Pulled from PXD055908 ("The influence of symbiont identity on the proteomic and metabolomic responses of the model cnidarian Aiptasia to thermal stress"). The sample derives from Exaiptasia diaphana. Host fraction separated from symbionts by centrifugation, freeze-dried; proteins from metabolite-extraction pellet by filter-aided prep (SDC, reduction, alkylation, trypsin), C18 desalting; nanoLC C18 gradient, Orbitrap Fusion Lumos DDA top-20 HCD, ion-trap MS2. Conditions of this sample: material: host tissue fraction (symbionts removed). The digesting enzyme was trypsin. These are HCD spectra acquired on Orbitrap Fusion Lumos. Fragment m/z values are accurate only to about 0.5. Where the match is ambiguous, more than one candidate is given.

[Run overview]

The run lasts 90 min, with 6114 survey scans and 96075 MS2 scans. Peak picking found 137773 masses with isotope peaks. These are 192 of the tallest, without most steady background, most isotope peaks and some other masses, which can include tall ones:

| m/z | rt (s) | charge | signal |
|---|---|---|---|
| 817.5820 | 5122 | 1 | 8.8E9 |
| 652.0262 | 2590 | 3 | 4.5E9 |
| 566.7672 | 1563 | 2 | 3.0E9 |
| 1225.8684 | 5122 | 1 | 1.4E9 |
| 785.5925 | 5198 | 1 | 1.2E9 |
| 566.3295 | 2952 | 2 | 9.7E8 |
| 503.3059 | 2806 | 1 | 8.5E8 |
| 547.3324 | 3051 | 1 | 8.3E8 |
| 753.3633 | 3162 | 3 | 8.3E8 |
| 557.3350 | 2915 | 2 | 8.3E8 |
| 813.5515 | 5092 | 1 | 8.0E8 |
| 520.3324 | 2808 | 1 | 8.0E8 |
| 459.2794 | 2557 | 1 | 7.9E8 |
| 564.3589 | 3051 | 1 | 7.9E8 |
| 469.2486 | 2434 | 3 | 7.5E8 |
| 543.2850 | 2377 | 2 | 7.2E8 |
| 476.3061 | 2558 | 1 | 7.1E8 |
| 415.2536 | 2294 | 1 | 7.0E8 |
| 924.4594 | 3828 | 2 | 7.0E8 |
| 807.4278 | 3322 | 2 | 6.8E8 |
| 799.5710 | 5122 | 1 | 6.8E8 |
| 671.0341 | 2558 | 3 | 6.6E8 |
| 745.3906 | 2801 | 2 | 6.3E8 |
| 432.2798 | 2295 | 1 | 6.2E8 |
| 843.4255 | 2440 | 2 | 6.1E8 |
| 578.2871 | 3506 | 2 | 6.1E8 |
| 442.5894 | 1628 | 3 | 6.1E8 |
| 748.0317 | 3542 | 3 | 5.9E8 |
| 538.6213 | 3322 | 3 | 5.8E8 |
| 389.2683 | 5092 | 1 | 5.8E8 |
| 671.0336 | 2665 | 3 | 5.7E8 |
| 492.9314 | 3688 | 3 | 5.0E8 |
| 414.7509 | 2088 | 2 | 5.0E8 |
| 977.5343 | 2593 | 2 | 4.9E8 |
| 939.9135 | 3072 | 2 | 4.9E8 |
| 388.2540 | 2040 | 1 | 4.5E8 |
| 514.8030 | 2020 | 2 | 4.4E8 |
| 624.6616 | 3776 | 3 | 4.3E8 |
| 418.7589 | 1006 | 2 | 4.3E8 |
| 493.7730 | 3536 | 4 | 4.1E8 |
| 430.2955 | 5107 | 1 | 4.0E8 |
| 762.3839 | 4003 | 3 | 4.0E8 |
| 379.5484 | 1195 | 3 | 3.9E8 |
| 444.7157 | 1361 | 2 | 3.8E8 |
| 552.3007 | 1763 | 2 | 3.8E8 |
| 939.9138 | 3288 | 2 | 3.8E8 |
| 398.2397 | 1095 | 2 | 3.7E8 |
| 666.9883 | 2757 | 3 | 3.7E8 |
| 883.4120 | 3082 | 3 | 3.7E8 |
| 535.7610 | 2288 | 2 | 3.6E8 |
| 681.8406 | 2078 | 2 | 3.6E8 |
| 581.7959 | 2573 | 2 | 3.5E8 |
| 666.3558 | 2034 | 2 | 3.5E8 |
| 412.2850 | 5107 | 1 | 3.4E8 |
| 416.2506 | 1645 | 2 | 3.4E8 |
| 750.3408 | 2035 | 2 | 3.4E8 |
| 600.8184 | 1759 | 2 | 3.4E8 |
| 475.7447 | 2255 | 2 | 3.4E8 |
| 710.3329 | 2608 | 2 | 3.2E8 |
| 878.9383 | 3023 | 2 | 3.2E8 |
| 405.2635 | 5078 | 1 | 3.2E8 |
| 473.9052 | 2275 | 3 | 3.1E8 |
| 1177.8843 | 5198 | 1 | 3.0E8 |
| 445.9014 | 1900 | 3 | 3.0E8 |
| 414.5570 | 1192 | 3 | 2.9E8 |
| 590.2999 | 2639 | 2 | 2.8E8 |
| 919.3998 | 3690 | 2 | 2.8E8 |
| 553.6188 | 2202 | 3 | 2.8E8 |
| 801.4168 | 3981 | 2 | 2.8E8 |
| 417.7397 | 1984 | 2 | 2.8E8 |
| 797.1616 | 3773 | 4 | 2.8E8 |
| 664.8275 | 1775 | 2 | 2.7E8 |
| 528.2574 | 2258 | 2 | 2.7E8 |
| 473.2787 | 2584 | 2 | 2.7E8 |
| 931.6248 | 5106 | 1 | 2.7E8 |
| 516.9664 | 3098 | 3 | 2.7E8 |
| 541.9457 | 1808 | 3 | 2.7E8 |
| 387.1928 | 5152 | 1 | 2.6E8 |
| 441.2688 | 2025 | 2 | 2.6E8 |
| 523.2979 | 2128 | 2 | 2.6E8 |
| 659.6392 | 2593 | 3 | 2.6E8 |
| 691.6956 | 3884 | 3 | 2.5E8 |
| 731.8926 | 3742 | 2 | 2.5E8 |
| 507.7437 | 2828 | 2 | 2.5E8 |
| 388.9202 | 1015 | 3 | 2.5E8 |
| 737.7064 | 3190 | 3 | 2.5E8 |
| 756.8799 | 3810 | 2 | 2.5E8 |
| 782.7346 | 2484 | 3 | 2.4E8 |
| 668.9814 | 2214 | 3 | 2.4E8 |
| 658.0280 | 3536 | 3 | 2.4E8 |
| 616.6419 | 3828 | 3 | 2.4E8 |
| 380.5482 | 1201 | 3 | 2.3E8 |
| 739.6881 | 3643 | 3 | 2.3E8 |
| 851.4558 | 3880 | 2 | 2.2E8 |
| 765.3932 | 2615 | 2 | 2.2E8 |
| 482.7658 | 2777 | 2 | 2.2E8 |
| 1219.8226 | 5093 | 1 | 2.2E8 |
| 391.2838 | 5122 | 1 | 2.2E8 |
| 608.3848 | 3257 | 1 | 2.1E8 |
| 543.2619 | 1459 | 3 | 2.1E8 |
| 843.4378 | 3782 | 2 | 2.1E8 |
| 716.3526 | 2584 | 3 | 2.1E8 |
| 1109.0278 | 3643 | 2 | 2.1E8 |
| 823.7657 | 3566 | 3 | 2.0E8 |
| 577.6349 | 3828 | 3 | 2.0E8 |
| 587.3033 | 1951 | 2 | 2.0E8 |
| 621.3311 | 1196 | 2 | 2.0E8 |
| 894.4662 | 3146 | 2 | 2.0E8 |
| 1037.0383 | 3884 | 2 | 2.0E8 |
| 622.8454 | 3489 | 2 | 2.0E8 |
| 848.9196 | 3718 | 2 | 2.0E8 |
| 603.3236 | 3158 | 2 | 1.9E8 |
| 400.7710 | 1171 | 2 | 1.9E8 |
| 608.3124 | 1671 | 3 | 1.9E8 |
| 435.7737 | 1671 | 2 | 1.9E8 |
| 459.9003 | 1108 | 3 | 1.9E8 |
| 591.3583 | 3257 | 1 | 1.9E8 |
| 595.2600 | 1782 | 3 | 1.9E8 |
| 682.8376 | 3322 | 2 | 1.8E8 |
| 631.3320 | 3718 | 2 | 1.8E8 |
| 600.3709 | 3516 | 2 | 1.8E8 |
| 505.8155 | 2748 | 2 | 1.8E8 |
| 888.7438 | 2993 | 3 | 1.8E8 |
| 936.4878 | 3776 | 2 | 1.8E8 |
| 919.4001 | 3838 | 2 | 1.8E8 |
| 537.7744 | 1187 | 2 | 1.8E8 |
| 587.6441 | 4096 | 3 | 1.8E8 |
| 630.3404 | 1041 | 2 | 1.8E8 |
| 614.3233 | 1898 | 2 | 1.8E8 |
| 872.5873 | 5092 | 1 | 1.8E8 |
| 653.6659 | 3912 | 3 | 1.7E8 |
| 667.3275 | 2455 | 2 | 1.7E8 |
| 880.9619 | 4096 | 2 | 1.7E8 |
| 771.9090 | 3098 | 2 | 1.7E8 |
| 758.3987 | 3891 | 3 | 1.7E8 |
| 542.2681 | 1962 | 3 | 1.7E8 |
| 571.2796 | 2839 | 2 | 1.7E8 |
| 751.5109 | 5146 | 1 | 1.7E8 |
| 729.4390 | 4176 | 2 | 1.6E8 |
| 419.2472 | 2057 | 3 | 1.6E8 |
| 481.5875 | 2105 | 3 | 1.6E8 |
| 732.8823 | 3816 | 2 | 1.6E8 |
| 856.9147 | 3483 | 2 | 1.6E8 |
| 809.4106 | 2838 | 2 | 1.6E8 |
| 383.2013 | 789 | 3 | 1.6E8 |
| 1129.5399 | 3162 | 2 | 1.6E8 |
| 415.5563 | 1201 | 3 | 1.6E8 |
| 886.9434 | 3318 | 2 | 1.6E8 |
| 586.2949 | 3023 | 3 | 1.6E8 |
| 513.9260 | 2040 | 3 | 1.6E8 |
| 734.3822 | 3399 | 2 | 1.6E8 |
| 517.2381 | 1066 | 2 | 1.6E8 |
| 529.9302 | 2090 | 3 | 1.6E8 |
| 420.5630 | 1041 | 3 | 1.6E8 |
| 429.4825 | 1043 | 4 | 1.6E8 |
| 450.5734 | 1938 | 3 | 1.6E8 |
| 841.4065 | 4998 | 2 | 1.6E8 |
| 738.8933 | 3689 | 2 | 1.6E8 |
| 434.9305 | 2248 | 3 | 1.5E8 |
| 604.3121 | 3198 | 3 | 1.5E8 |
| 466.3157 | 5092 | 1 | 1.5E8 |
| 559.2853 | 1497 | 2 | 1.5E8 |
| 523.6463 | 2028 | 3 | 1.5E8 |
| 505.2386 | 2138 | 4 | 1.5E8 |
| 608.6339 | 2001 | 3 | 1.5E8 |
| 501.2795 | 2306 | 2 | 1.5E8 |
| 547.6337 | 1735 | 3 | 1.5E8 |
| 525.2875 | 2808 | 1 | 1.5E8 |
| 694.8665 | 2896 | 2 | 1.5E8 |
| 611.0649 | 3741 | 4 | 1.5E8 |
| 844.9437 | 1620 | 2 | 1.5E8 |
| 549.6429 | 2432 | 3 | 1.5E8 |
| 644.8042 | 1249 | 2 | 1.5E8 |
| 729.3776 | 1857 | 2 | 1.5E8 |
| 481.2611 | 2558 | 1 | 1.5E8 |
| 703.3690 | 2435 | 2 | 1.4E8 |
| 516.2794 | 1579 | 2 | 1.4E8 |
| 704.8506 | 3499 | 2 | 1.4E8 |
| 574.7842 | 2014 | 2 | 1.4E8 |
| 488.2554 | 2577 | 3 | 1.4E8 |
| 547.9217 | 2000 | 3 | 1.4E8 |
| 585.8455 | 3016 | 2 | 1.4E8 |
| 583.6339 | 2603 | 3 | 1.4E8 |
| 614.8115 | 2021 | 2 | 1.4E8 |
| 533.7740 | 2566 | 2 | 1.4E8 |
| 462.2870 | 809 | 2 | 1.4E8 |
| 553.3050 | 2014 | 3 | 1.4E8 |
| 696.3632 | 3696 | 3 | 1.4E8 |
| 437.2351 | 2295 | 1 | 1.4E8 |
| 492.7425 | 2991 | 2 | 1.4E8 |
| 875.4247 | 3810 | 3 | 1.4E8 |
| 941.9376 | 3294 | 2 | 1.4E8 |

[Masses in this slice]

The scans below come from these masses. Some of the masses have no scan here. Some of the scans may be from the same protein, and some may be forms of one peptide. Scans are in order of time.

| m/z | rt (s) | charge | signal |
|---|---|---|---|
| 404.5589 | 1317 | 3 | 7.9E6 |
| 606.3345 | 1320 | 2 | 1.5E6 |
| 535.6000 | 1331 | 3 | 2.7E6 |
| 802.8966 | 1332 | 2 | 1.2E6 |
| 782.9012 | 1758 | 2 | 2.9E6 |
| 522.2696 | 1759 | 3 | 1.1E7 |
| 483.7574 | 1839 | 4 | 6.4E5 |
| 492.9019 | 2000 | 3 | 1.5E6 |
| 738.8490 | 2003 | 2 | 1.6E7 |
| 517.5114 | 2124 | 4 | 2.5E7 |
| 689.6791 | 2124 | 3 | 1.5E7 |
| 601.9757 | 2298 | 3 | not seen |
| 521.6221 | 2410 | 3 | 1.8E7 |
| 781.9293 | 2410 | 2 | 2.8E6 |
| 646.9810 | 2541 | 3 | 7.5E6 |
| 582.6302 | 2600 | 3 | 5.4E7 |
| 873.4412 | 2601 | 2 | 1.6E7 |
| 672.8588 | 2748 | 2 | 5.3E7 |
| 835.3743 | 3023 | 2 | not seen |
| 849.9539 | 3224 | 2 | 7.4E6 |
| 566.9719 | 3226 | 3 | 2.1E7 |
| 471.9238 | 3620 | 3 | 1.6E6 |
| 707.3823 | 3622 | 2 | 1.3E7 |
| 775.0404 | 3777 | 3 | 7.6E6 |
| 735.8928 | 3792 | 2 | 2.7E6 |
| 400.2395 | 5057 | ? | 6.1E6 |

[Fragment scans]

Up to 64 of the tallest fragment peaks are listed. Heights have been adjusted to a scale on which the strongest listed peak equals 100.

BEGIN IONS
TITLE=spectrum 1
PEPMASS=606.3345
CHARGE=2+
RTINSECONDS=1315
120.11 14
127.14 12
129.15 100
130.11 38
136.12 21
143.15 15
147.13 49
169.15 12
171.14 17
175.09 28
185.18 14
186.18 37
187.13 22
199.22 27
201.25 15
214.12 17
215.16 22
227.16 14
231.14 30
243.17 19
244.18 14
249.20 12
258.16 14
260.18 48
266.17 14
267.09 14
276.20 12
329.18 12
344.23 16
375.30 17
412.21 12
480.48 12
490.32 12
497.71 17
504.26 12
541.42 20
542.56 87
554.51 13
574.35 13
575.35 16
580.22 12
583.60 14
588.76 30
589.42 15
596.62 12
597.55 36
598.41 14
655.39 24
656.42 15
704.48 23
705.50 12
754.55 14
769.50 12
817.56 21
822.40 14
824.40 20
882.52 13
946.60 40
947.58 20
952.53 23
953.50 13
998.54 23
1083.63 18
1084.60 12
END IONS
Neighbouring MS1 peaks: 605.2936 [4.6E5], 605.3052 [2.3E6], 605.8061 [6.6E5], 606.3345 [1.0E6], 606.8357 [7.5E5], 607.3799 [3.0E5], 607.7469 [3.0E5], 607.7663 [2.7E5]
Peak assignments: 147.13 [y1 +K] | 260.18 [y2 +L] | 375.30 [y3 +D] | 704.48 [y6 +TID] | 817.56 [y7 +L] | 946.60 [y8 +E] | 1083.63 [y9 +H] | 542.56 [y9^2] | 266.17 [b2 +KH] | 952.53 [b8] | 129.15 [y1-18] | 249.20 [b2-17] | 490.32 [y4 or b4-18] | 597.55 [prec-18^2] | 705.50 [y6 13C] | 947.58 [y8 13C] | 953.50 [b8 13C] | 1084.60 [y9 13C]
Peptide candidates:
- KHELTIDDLK [0.99]

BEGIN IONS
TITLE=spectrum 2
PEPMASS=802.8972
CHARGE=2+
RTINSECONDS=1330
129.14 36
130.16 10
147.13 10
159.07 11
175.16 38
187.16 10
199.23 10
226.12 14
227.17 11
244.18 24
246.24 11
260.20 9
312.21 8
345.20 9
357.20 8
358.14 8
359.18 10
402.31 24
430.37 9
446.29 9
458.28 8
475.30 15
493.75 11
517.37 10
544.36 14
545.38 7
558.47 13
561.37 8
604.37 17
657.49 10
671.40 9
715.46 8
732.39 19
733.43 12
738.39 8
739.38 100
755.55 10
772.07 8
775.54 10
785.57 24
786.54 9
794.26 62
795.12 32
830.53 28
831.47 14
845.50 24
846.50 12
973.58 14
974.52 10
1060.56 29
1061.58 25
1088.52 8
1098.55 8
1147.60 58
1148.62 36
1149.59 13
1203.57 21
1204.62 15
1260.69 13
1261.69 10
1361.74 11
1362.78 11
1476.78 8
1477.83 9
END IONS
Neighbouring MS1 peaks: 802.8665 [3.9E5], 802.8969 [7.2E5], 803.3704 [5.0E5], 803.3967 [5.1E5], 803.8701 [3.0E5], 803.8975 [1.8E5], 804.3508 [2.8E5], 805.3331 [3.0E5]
Peak assignments: 175.16 [y1 +R] | 475.30 [y4 +AND] | 604.37 [y5 +E] | 732.39 [y6 +Q] | 845.50 [y7 +L] | 973.58 [y8 +Q] | 1060.56 [y9 +S] | 1147.60 [y10 +S] | 1260.69 [y11 +L] | 1361.74 [y12 +T] | 1476.78 [y13 +D] | 244.18 [b2 +KD] | 345.20 [b3 +T] | 458.28 [b4 +L] | 545.38 [b5 +S] | 715.46 [y6-17] | 226.12 [b2-18] | 430.37 [a4] | 517.37 [a5] | 794.26 [prec-18^2] | 846.50 [y7 13C] | 974.52 [y8 13C] | 1061.58 [y9 13C] | 1148.62 [y10 13C] | 1261.69 [y11 13C] | 1362.78 [y12 13C]
Peptide candidates:
- KDTLSSQLQEANDR [0.99]

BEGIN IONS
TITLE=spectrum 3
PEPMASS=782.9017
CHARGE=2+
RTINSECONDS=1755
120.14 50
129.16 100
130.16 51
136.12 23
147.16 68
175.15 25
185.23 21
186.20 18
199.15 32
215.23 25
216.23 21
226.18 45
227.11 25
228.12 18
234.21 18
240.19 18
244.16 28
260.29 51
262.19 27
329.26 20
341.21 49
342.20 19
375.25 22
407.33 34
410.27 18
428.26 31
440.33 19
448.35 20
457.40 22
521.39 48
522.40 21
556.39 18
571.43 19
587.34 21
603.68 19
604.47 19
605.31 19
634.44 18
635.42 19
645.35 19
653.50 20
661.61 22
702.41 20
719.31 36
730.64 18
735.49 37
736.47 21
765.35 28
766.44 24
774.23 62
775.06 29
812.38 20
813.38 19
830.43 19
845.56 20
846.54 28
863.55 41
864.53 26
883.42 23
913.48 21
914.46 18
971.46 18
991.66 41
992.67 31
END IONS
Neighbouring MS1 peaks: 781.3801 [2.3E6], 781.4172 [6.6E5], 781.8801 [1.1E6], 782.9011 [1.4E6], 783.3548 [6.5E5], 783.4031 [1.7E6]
Peak assignments: 147.16 [y1 +K] | 260.29 [y2 +L] | 407.33 [y3 +F] | 521.39 [y4 +N] | 634.44 [y5 +I] | 735.49 [y6 +T] | 863.55 [y7 +Q] | 991.66 [y8 +K] | 661.61 [y11^2 +DSQ] | 244.16 [b2 +EN] | 702.41 [b6] | 830.43 [b7 +Q] | 129.16 [y1-18] | 845.56 [y7-18] | 846.54 [y7-17] | 226.18 [b2-18] | 341.21 [b3-18] | 428.26 [b4-18] | 812.38 [b7-18] | 913.48 [b8-18] | 774.23 [prec-18^2] | 120.14 [F immonium] | 522.40 [y4 13C] | 736.47 [y6 13C] | 864.53 [y7 13C] | 992.67 [y8 13C]
Peptide candidates:
- ENDSQKQTINFLK [0.99]

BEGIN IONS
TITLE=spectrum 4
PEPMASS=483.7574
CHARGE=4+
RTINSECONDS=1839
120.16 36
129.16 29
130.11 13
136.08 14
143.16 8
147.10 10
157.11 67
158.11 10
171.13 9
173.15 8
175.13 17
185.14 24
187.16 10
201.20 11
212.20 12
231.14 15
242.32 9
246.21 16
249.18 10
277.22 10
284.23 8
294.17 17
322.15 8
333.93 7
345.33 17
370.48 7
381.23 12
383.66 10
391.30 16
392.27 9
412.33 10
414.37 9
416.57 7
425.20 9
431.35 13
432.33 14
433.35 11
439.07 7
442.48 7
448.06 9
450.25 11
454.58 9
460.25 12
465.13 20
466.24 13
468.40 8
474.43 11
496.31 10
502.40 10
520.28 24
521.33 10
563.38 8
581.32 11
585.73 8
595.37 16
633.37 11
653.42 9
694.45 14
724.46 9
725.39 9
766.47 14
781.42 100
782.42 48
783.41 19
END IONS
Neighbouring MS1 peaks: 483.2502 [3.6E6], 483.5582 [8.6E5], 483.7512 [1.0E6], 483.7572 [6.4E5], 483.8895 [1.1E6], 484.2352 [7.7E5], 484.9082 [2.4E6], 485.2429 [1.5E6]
Peak assignments: 175.13 [y1 +R] | 581.32 [y4 +DYQ] | 585.73 [y9^2] | 187.16 [b2 +AD] | 284.23 [b3 +P] | 412.33 [b4 +K] | 157.11 [y1-18] | 563.38 [y4-18] | 120.16 [F immonium] | 136.08 [Y immonium]
Peptide candidates:
- ADPKPRPKSNIFDYQR [0.80]
- other [0.20]

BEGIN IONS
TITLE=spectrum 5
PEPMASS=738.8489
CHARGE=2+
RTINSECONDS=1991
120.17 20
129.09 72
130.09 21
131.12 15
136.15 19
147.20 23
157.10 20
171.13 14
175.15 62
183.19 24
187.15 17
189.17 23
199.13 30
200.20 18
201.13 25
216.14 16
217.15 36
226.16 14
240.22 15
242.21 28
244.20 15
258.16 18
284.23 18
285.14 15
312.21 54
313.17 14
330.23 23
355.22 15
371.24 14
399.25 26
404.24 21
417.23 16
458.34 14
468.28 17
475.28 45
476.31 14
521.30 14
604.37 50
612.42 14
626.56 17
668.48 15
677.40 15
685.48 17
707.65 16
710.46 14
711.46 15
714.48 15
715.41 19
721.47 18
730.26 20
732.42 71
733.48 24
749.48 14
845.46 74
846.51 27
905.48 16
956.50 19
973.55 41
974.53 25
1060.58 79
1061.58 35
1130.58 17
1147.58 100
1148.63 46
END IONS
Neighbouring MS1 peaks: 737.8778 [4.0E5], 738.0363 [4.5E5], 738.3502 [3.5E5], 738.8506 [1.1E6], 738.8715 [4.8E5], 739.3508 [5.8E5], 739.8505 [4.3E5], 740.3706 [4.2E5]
Relative to scan 2, the neutral mass is about 128.10 Da lighter. The peaks in common include that scan's y1, y4, y5, y6, y7, y8, y9 and y10. Moved by the same mass: scan 2's b3 to 217.15 (b2 here), b4 to 330.23 (b3 here), b5 to 417.23 (b4 here).
Peak assignments: 175.15 [y1 +R] | 404.24 [y3 +ND] | 475.28 [y4 +A] | 604.37 [y5 +E] | 732.42 [y6 +Q] | 845.46 [y7 +L] | 973.55 [y8 +Q] | 1060.58 [y9 +S] | 1147.58 [y10 +S] | 217.15 [b2 +DT] | 330.23 [b3 +L] | 417.23 [b4 +S] | 956.50 [y8-17] | 1130.58 [y10-17] | 199.13 [b2-18] | 312.21 [b3-18] | 399.25 [b4-18] | 189.17 [a2] | 733.48 [y6 13C] | 846.51 [y7 13C] | 974.53 [y8 13C] | 1061.58 [y9 13C] | 1148.63 [y10 13C]
Peptide candidates:
- DTLSSQLQEANDR [0.99]

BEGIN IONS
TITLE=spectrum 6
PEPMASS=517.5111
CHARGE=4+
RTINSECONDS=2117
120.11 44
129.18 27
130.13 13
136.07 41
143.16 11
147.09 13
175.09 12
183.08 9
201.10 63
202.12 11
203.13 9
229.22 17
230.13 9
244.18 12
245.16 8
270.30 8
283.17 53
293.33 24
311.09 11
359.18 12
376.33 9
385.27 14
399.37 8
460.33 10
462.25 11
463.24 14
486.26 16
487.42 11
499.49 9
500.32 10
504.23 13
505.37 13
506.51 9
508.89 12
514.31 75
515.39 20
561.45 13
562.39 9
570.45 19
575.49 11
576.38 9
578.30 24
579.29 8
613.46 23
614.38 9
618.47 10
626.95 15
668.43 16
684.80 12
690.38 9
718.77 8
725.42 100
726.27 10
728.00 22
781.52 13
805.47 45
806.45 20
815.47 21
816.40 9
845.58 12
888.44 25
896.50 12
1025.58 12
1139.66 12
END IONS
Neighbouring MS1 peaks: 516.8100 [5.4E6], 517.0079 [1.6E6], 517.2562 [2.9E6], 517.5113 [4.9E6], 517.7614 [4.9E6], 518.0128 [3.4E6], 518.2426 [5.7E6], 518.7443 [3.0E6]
Peak assignments: 147.09 [y1 +K] | 376.33 [y3 +TK] | 505.37 [y4 +E] | 668.43 [y5 +Y] | 781.52 [y6 +L] | 896.50 [y7 +D] | 1025.58 [y8 +E] | 1139.66 [y9 +N] | 570.45 [y9^2] | 626.95 [y10^2 +L] | 728.00 [y12^2 +SD] | 270.30 [b2 +LR] | 385.27 [b3 +D] | 514.31 [b4 +E] | 613.46 [b5 +V] | 815.47 [b7 +SD] | 129.18 [y1-18] | 136.07 [Y immonium] | 515.39 [b4 13C] | 614.38 [b5 13C] | 816.40 [b7 13C]
Peptide candidates:
- LRDEVSDLNEDLYETKK [0.99]

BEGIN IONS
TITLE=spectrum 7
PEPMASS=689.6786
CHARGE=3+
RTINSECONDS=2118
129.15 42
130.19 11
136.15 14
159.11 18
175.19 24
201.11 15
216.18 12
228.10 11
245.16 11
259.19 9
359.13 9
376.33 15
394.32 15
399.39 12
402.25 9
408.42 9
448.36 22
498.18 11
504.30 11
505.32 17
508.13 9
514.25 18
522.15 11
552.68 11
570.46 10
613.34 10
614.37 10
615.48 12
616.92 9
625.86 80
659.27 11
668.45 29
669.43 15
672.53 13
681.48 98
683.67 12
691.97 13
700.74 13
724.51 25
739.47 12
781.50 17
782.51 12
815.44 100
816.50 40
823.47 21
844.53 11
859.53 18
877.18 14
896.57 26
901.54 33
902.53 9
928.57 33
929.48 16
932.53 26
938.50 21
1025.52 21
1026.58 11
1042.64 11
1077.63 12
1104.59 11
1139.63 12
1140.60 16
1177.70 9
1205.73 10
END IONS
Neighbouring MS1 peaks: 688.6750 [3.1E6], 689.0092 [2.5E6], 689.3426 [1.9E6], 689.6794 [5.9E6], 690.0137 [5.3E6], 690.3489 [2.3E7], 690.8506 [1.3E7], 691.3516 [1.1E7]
Same neutral mass as scan 6, in a different charge state and at about the same time. Shared peaks include that scan's y3, y4, y5, y6, y7, y8, y9 and y9^2.
Peak assignments: 376.33 [y3 +TKK] | 505.32 [y4 +E] | 668.45 [y5 +Y] | 781.50 [y6 +L] | 896.57 [y7 +D] | 1025.52 [y8 +E] | 1139.63 [y9 +N] | 570.46 [y9^2] | 514.25 [b4] | 613.34 [b5 +V] | 815.44 [b7 +SD] | 408.42 [b7^2] | 928.57 [b8 +L] | 1042.64 [b9 +N] | 522.15 [b9^2] | 129.15 [y1-18] | 136.15 [Y immonium] | 669.43 [y5 13C] | 816.50 [b7 13C] | 929.48 [b8 13C] | 1026.58 [y8 13C]
Peptide candidates:
- LRDEVSDLNEDLYETKK [0.99]

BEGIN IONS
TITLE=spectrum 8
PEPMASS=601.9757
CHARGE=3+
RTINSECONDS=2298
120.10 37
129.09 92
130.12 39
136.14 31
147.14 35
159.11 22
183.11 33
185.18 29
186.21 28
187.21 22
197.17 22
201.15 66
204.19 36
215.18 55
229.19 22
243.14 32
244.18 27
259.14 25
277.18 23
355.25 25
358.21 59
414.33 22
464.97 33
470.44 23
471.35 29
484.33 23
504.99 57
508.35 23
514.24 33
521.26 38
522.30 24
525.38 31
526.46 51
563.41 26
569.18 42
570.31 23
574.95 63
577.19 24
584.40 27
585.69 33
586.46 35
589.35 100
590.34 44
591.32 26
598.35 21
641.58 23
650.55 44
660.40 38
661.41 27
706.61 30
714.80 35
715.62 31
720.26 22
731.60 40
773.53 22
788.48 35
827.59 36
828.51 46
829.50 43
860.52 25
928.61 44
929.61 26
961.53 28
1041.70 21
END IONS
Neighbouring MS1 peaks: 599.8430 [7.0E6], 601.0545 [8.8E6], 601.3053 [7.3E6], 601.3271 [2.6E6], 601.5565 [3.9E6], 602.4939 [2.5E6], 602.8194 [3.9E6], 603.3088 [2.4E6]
Peak assignments: 147.14 [y1 +K] | 204.19 [y2 +G] | 471.35 [y5 +PAV] | 827.59 [y8 +SLR] | 414.33 [y8^2] | 928.61 [y9 +T] | 464.97 [y9^2] | 1041.70 [y10 +L] | 521.26 [y10^2] | 585.69 [y11^2 +E] | 650.55 [y12^2 +E] | 714.80 [y13^2 +E] | 788.48 [y14^2 +M[+15.9949]] | 229.19 [b2 +EV] | 589.35 [b10^2] | 129.09 [y1-18] | 641.58 [y12-18^2] | 358.21 [b3-18] | 201.15 [a2] | 929.61 [y9 13C]
Peptide candidates:
- EVM[+15.9949]EEELTSLRPAVGK [0.99]

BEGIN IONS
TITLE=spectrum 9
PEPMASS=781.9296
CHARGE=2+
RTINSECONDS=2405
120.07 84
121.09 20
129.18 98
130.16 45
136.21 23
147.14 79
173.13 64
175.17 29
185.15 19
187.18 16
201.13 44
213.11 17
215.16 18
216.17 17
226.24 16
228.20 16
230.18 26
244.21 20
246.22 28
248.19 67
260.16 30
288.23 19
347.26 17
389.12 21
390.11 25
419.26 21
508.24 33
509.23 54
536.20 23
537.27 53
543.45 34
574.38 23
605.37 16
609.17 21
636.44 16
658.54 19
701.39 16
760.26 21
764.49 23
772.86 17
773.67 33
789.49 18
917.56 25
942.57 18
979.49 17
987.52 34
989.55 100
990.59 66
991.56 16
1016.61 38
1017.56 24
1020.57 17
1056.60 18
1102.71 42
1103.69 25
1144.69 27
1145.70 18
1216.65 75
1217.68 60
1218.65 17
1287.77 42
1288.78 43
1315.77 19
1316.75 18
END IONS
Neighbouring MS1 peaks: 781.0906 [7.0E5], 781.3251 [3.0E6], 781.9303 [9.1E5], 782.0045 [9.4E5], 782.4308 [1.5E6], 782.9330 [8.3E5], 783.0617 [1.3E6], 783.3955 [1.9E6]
Peak assignments: 147.14 [y1 +K] | 248.19 [y2 +T] | 347.26 [y3 +V] | 574.38 [y5 +LN] | 1020.57 [y9] | 201.13 [b2 +TV] | 288.23 [b3 +S] | 543.45 [b5 +VR] | 989.55 [b9] | 1102.71 [b10 +L] | 1216.65 [b11 +N] | 1315.77 [b12 +V] | 658.54 [b12^2] | 129.18 [y1-18] | 230.18 [y2-18] | 173.13 [a2] | 260.16 [a3] | 772.86 [prec-18^2] | 120.07 [F immonium] | 990.59 [b9 13C] | 1103.69 [b10 13C] | 1217.68 [b11 13C] | 1316.75 [b12 13C]
Peptide candidates:
- TVSVRPSFDLNVTK [0.98]

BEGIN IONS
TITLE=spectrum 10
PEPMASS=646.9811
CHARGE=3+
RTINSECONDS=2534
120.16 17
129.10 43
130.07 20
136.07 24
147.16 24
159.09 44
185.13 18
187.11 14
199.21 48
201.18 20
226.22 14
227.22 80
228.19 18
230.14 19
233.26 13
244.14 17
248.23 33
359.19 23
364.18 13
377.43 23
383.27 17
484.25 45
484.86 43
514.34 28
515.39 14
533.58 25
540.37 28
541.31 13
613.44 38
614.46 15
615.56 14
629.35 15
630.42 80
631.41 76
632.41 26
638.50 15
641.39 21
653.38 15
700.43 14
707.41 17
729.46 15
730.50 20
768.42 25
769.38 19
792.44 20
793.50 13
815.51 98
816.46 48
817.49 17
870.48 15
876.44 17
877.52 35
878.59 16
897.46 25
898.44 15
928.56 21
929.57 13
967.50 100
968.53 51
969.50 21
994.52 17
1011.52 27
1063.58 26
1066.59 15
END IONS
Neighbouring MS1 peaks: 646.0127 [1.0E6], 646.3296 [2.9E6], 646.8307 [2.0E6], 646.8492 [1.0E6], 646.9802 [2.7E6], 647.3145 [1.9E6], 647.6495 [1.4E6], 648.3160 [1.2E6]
Compared with scan 7, the neutral mass is about 128.09 Da lighter. The peaks in common include that scan's b4, b5, b7 and b8. Moved by the same mass: scan 7's y3 to 248.23 (y2 here), y5 to 540.37 (y4 here), y6 to 653.38 (y5 here), y7 to 768.42 (y6 here), y8 to 897.46 (y7 here).
Peak assignments: 147.16 [y1 +K] | 248.23 [y2 +T] | 540.37 [y4 +YE] | 653.38 [y5 +L] | 768.42 [y6 +D] | 897.46 [y7 +E] | 1011.52 [y8 +N] | 514.34 [b4] | 613.44 [b5 +V] | 815.51 [b7 +SD] | 928.56 [b8 +L] | 129.10 [y1-18] | 994.52 [y8-17] | 700.43 [b6 or b12^2] | 641.39 [prec-18^3] | 136.07 [Y immonium] | 541.31 [y4 13C] | 614.46 [b5 13C] | 816.46 [b7 13C] | 898.44 [y7 13C] | 929.57 [b8 13C]
Peptide candidates:
- LRDEVSDLNEDLYETK [0.99]

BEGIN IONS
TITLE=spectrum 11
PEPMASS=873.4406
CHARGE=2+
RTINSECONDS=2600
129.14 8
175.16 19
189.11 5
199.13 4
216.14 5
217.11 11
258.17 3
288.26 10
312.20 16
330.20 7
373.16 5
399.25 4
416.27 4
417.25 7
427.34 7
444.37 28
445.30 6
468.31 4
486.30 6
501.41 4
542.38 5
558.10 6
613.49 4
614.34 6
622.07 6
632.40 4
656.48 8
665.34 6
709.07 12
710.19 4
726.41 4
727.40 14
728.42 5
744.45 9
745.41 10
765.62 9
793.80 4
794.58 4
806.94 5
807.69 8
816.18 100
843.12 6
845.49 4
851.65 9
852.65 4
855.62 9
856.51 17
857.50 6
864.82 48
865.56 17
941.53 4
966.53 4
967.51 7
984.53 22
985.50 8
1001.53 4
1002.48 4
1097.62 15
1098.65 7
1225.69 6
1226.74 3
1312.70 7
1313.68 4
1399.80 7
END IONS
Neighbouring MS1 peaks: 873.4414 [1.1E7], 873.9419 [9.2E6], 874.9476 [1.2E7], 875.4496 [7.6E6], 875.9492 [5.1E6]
Relative to scan 5, the neutral mass is about 269.18 Da heavier. The peaks in common include scan 5's b2, b3, b4 and y1. Moved by the same mass: that scan's y4 to 744.45 (y6 here), y6 to 1001.53 (y8 here).
Peak assignments: 175.16 [y1 +R] | 288.26 [y2 +L] | 444.37 [y3 +R] | 744.45 [y6 +AND] | 1001.53 [y8 +QE] | 501.41 [y8^2] | 622.07 [y10^2 +QL] | 665.34 [y11^2 +S] | 709.07 [y12^2 +S] | 765.62 [y13^2 +L] | 816.18 [y14^2 +T] | 217.11 [b2 +DT] | 330.20 [b3 +L] | 417.25 [b4 +S] | 632.40 [b6 +SQ] | 745.41 [b7 +L] | 1002.48 [b9 +QE] | 427.34 [y3-17] | 542.38 [y4-17] | 726.41 [y6-18] | 1097.62 [y9-17] | 1225.69 [y10-17] | 1312.70 [y11-17] | 1399.80 [y12-17] | 199.13 [b2-18] | 312.20 [b3-18] | 399.25 [b4-18] | 486.30 [b5-18] | 614.34 [b6-18] | 189.11 [a2] | 845.49 [a8] | 727.40 [b7-18 or y6-17] | 856.51 [b8-17 or y7-17] | 984.53 [b9-18 or y8-17] | 864.82 [prec-18^2] | 445.30 [y3 13C] | 1098.65 [y9-17 13C] | 1226.74 [y10-17 13C] | 1313.68 [y11-17 13C]
Peptide candidates:
- DTLSSQLQEANDRLR [0.99]

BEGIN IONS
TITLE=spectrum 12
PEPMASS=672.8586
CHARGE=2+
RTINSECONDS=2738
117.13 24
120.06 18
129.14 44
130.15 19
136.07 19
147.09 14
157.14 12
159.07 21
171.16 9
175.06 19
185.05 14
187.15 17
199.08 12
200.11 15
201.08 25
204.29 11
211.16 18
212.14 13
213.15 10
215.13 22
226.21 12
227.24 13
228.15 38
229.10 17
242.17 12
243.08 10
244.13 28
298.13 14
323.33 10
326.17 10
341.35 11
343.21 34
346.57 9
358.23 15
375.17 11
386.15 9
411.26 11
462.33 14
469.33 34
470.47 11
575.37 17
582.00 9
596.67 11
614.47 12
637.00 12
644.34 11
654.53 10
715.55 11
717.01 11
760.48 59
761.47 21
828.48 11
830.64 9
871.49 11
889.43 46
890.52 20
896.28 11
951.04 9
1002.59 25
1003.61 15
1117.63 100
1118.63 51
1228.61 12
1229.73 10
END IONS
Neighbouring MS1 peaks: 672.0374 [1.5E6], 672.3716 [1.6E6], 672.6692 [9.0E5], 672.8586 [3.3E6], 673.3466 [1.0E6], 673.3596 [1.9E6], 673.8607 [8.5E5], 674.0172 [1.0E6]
Peak assignments: 175.06 [y1 +R] | 375.17 [y3 +SL] | 462.33 [y4 +S] | 575.37 [y5 +L] | 760.48 [y7 +GQ] | 889.43 [y8 +E] | 1002.59 [y9 +L] | 1117.63 [y10 +D] | 228.15 [b2 +VQ] | 343.21 [b3 +D] | 157.14 [y1-18] | 358.23 [y3-17] | 871.49 [y8-18] | 1228.61 [y11-17] | 211.16 [b2-17] | 326.17 [b3-17] | 200.11 [a2] | 761.47 [y7 13C] | 890.52 [y8 13C] | 1003.61 [y9 13C] | 1118.63 [y10 13C] | 1229.73 [y11-17 13C]
Peptide candidates:
- VQDLEGQLSSLR [0.99]

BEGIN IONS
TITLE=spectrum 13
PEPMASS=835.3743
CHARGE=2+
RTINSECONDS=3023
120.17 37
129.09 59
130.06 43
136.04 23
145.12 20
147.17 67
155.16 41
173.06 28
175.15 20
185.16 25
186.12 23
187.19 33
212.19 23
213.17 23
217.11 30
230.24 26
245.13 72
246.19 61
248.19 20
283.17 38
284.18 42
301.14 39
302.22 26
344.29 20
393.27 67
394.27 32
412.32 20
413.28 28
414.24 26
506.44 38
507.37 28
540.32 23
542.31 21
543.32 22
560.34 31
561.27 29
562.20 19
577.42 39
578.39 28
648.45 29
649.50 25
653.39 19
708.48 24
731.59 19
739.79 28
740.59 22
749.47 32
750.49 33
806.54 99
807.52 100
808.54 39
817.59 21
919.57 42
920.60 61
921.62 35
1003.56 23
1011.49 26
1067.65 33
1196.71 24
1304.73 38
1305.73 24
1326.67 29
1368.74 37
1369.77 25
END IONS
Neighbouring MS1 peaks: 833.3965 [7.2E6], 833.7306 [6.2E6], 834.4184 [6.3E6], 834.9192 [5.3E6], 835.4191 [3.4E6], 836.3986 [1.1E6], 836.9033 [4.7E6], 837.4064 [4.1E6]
Compared with scan 10, this peptide measures about 269.19 Da lighter. The peaks in common include scan 10's y1, y2, y4, y5 and y8. Moved by the same mass: that scan's b4 to 245.13 (b2 here), b5 to 344.29 (b3 here).
Peak assignments: 147.17 [y1 +K] | 248.19 [y2 +T] | 540.32 [y4 +YE] | 653.39 [y5 +L] | 1011.49 [y8 +NED] | 506.44 [y8^2] | 1326.67 [y11 +SDL] | 245.13 [b2 +DE] | 344.29 [b3 +V] | 129.09 [y1-18] | 230.24 [y2-18] | 413.28 [b4-18] | 217.11 [a2] | 136.04 [Y immonium]
Peptide candidates:
- DEVSDLNEDLYETK [0.99]

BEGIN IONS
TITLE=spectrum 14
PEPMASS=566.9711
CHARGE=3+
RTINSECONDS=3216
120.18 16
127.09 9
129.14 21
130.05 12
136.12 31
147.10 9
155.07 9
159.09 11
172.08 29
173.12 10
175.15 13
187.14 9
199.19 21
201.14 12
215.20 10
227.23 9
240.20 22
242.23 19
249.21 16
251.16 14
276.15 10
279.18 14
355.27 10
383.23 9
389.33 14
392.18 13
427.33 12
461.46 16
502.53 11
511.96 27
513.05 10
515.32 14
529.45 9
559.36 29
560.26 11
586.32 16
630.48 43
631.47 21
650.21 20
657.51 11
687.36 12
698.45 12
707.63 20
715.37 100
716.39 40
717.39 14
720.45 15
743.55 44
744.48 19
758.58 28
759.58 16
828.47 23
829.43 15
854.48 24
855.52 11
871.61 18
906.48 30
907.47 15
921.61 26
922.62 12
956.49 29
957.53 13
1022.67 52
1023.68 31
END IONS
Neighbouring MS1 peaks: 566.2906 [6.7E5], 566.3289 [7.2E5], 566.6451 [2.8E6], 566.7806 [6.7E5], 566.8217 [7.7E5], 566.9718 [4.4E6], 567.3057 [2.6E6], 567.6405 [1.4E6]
Peak assignments: 147.10 [y1 +K] | 276.15 [y2 +E] | 389.33 [y3 +L] | 502.53 [y4 +L] | 559.36 [y5 +G] | 630.48 [y6 +A] | 743.55 [y7 +L] | 871.61 [y8 +Q] | 707.63 [y13^2] | 515.32 [b4] | 586.32 [b5 +A] | 715.37 [b6 +E] | 828.47 [b7 +I] | 956.49 [b8 +Q] | 129.14 [y1-18] | 383.23 [b3-17] | 687.36 [a6] | 560.26 [y5 13C] | 631.47 [y6 13C] | 716.39 [b6 13C] | 744.48 [y7 13C] | 829.43 [b7 13C] | 957.53 [b8 13C]
Peptide candidates:
- ERNDAEIQLAGLLEK [0.98]

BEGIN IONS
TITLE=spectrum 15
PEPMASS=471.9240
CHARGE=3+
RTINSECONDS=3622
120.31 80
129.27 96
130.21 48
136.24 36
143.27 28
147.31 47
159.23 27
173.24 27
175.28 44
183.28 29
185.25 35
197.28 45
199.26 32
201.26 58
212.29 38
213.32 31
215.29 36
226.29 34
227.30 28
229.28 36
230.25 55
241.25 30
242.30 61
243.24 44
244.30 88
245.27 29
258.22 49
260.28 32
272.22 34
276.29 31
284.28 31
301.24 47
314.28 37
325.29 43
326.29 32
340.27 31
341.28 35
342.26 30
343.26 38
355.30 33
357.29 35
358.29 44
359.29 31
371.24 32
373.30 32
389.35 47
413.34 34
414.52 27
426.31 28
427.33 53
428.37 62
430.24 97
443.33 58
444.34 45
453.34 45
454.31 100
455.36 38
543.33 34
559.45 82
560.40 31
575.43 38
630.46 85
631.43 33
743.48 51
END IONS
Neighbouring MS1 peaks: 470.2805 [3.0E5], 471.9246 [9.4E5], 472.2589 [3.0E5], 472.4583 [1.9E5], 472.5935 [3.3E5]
Relative to scan 14, this peptide measures about 285.14 Da lighter. Recurring here: that scan's y1, y2, y3, y5, y6 and y7. Shifted by that mass: that scan's b4 to 230.25 (b2 here), b5 to 301.24 (b3 here), b6 to 430.24 (b4 here), b7 to 543.33 (b5 here).
Peak assignments: 147.31 [y1 +K] | 276.29 [y2 +E] | 389.35 [y3 +L] | 559.45 [y5 +GL] | 630.46 [y6 +A] | 743.48 [y7 +L] | 230.25 [b2 +ND] | 301.24 [b3 +A] | 430.24 [b4 +E] | 543.33 [b5 +I] | 428.37 [b8^2 +QLA] | 560.40 [y5 13C] | 631.43 [y6 13C]
Peptide candidates:
- NDAEIQLAGLLEK [0.99]

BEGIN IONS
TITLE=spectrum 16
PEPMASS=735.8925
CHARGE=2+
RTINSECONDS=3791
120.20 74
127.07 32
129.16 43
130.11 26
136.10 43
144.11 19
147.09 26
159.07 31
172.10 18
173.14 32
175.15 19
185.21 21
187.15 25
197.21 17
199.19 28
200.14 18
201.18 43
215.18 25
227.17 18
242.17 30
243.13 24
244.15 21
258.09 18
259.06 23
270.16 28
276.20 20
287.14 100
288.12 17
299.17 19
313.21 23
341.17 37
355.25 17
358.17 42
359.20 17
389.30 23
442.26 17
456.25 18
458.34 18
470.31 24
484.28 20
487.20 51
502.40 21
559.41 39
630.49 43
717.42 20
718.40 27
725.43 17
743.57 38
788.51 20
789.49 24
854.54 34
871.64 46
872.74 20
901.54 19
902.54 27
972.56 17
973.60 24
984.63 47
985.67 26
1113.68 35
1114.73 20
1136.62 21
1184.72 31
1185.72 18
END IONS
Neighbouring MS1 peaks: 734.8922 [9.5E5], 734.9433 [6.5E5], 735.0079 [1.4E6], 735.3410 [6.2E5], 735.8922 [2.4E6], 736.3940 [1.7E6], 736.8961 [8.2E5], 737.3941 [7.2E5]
Against scan 15, this peptide measures about 57.02 Da heavier. The peaks in common include that scan's y1, y2, y3, y5, y6 and y7. Moved by the same mass: that scan's b2 to 287.14, b3 to 358.17, b4 to 487.20.
Peak assignments: 147.09 [y1 +K] | 276.20 [y2 +E] | 389.30 [y3 +L] | 502.40 [y4 +L] | 559.41 [y5 +G] | 630.49 [y6 +A] | 743.57 [y7 +L] | 871.64 [y8 +Q] | 984.63 [y9 +I] | 1113.68 [y10 +E] | 1184.72 [y11 +A] | 172.10 [b1 +[+57.0215]-N] | 287.14 [b2 +D] | 358.17 [b3 +A] | 487.20 [b4 +E] | 129.16 [y1-18] | 270.16 [b2-17] | 341.17 [b3-17] | 470.31 [b4-17] | 144.11 [a1] | 259.06 [a2] | 872.74 [y8 13C] | 985.67 [y9 13C] | 1114.73 [y10 13C] | 1185.72 [y11 13C]
Peptide candidates:
- [+57.0215]-NDAEIQLAGLLEK [0.80]
- other [0.20]

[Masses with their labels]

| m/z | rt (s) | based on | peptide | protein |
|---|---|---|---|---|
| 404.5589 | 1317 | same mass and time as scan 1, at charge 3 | KHELTIDDLK | Uncharacterized protein (A0A913XQA7) |
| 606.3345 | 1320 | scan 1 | KHELTIDDLK | Uncharacterized protein (A0A913XQA7) |
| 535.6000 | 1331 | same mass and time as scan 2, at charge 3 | KDTLSSQLQEANDR | Uncharacterized protein (A0A913XQA7) |
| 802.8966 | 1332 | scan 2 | KDTLSSQLQEANDR | Uncharacterized protein (A0A913XQA7) |
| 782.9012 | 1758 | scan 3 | ENDSQKQTINFLK | Uncharacterized protein (A0A913XQA7) |
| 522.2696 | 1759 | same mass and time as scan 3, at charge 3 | ENDSQKQTINFLK | Uncharacterized protein (A0A913XQA7) |
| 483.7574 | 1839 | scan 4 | ADPKPRPKSNIFDYQR (uncertain) | - |
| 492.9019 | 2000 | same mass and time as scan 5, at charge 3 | DTLSSQLQEANDR | Uncharacterized protein (A0A913XQA7) |
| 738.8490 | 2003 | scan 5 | DTLSSQLQEANDR | Uncharacterized protein (A0A913XQA7) |
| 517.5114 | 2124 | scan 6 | LRDEVSDLNEDLYETKK | Uncharacterized protein (A0A913XQA7) |
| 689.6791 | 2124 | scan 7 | LRDEVSDLNEDLYETKK | Uncharacterized protein (A0A913XQA7) |
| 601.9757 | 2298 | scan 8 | EVM[+15.9949]EEELTSLRPAVGK | Uncharacterized protein (A0A913XQA7) |
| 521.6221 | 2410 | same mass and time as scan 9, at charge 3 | TVSVRPSFDLNVTK | Uncharacterized protein (A0A913XQA7) |
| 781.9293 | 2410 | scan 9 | TVSVRPSFDLNVTK | Uncharacterized protein (A0A913XQA7) |
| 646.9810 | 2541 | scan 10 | LRDEVSDLNEDLYETK | Uncharacterized protein (A0A913XQA7) |
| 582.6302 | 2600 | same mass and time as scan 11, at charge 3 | DTLSSQLQEANDRLR | Uncharacterized protein (A0A913XQA7) |
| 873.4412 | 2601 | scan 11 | DTLSSQLQEANDRLR | Uncharacterized protein (A0A913XQA7) |
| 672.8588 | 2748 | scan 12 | VQDLEGQLSSLR | Uncharacterized protein (A0A913XQA7) |
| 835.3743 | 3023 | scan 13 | DEVSDLNEDLYETK | Uncharacterized protein (A0A913XQA7) |
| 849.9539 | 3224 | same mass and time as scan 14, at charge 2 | ERNDAEIQLAGLLEK | Uncharacterized protein (A0A913XQA7) |
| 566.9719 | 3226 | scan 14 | ERNDAEIQLAGLLEK | Uncharacterized protein (A0A913XQA7) |
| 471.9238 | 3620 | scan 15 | NDAEIQLAGLLEK | Uncharacterized protein (A0A913XQA7) |
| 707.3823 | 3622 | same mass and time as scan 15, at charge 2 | NDAEIQLAGLLEK | Uncharacterized protein (A0A913XQA7) |
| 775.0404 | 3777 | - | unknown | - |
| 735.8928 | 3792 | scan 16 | [+57.0215]-NDAEIQLAGLLEK (uncertain) | Uncharacterized protein (A0A913XQA7), if the peptide is right |
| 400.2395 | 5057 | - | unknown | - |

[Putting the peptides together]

- Scans 1, 2, 3, 5, 6, 7, 8, 9, 10, 11, 12, 13, 14 and 15: 13 peptides of Uncharacterized protein (A0A913XQA7). These scans cover residues 563-579, 622-636, 647-672, 681-693, 746-761, 773-788 and 817-826 of its 2799 residues. Scan 16 may belong here too.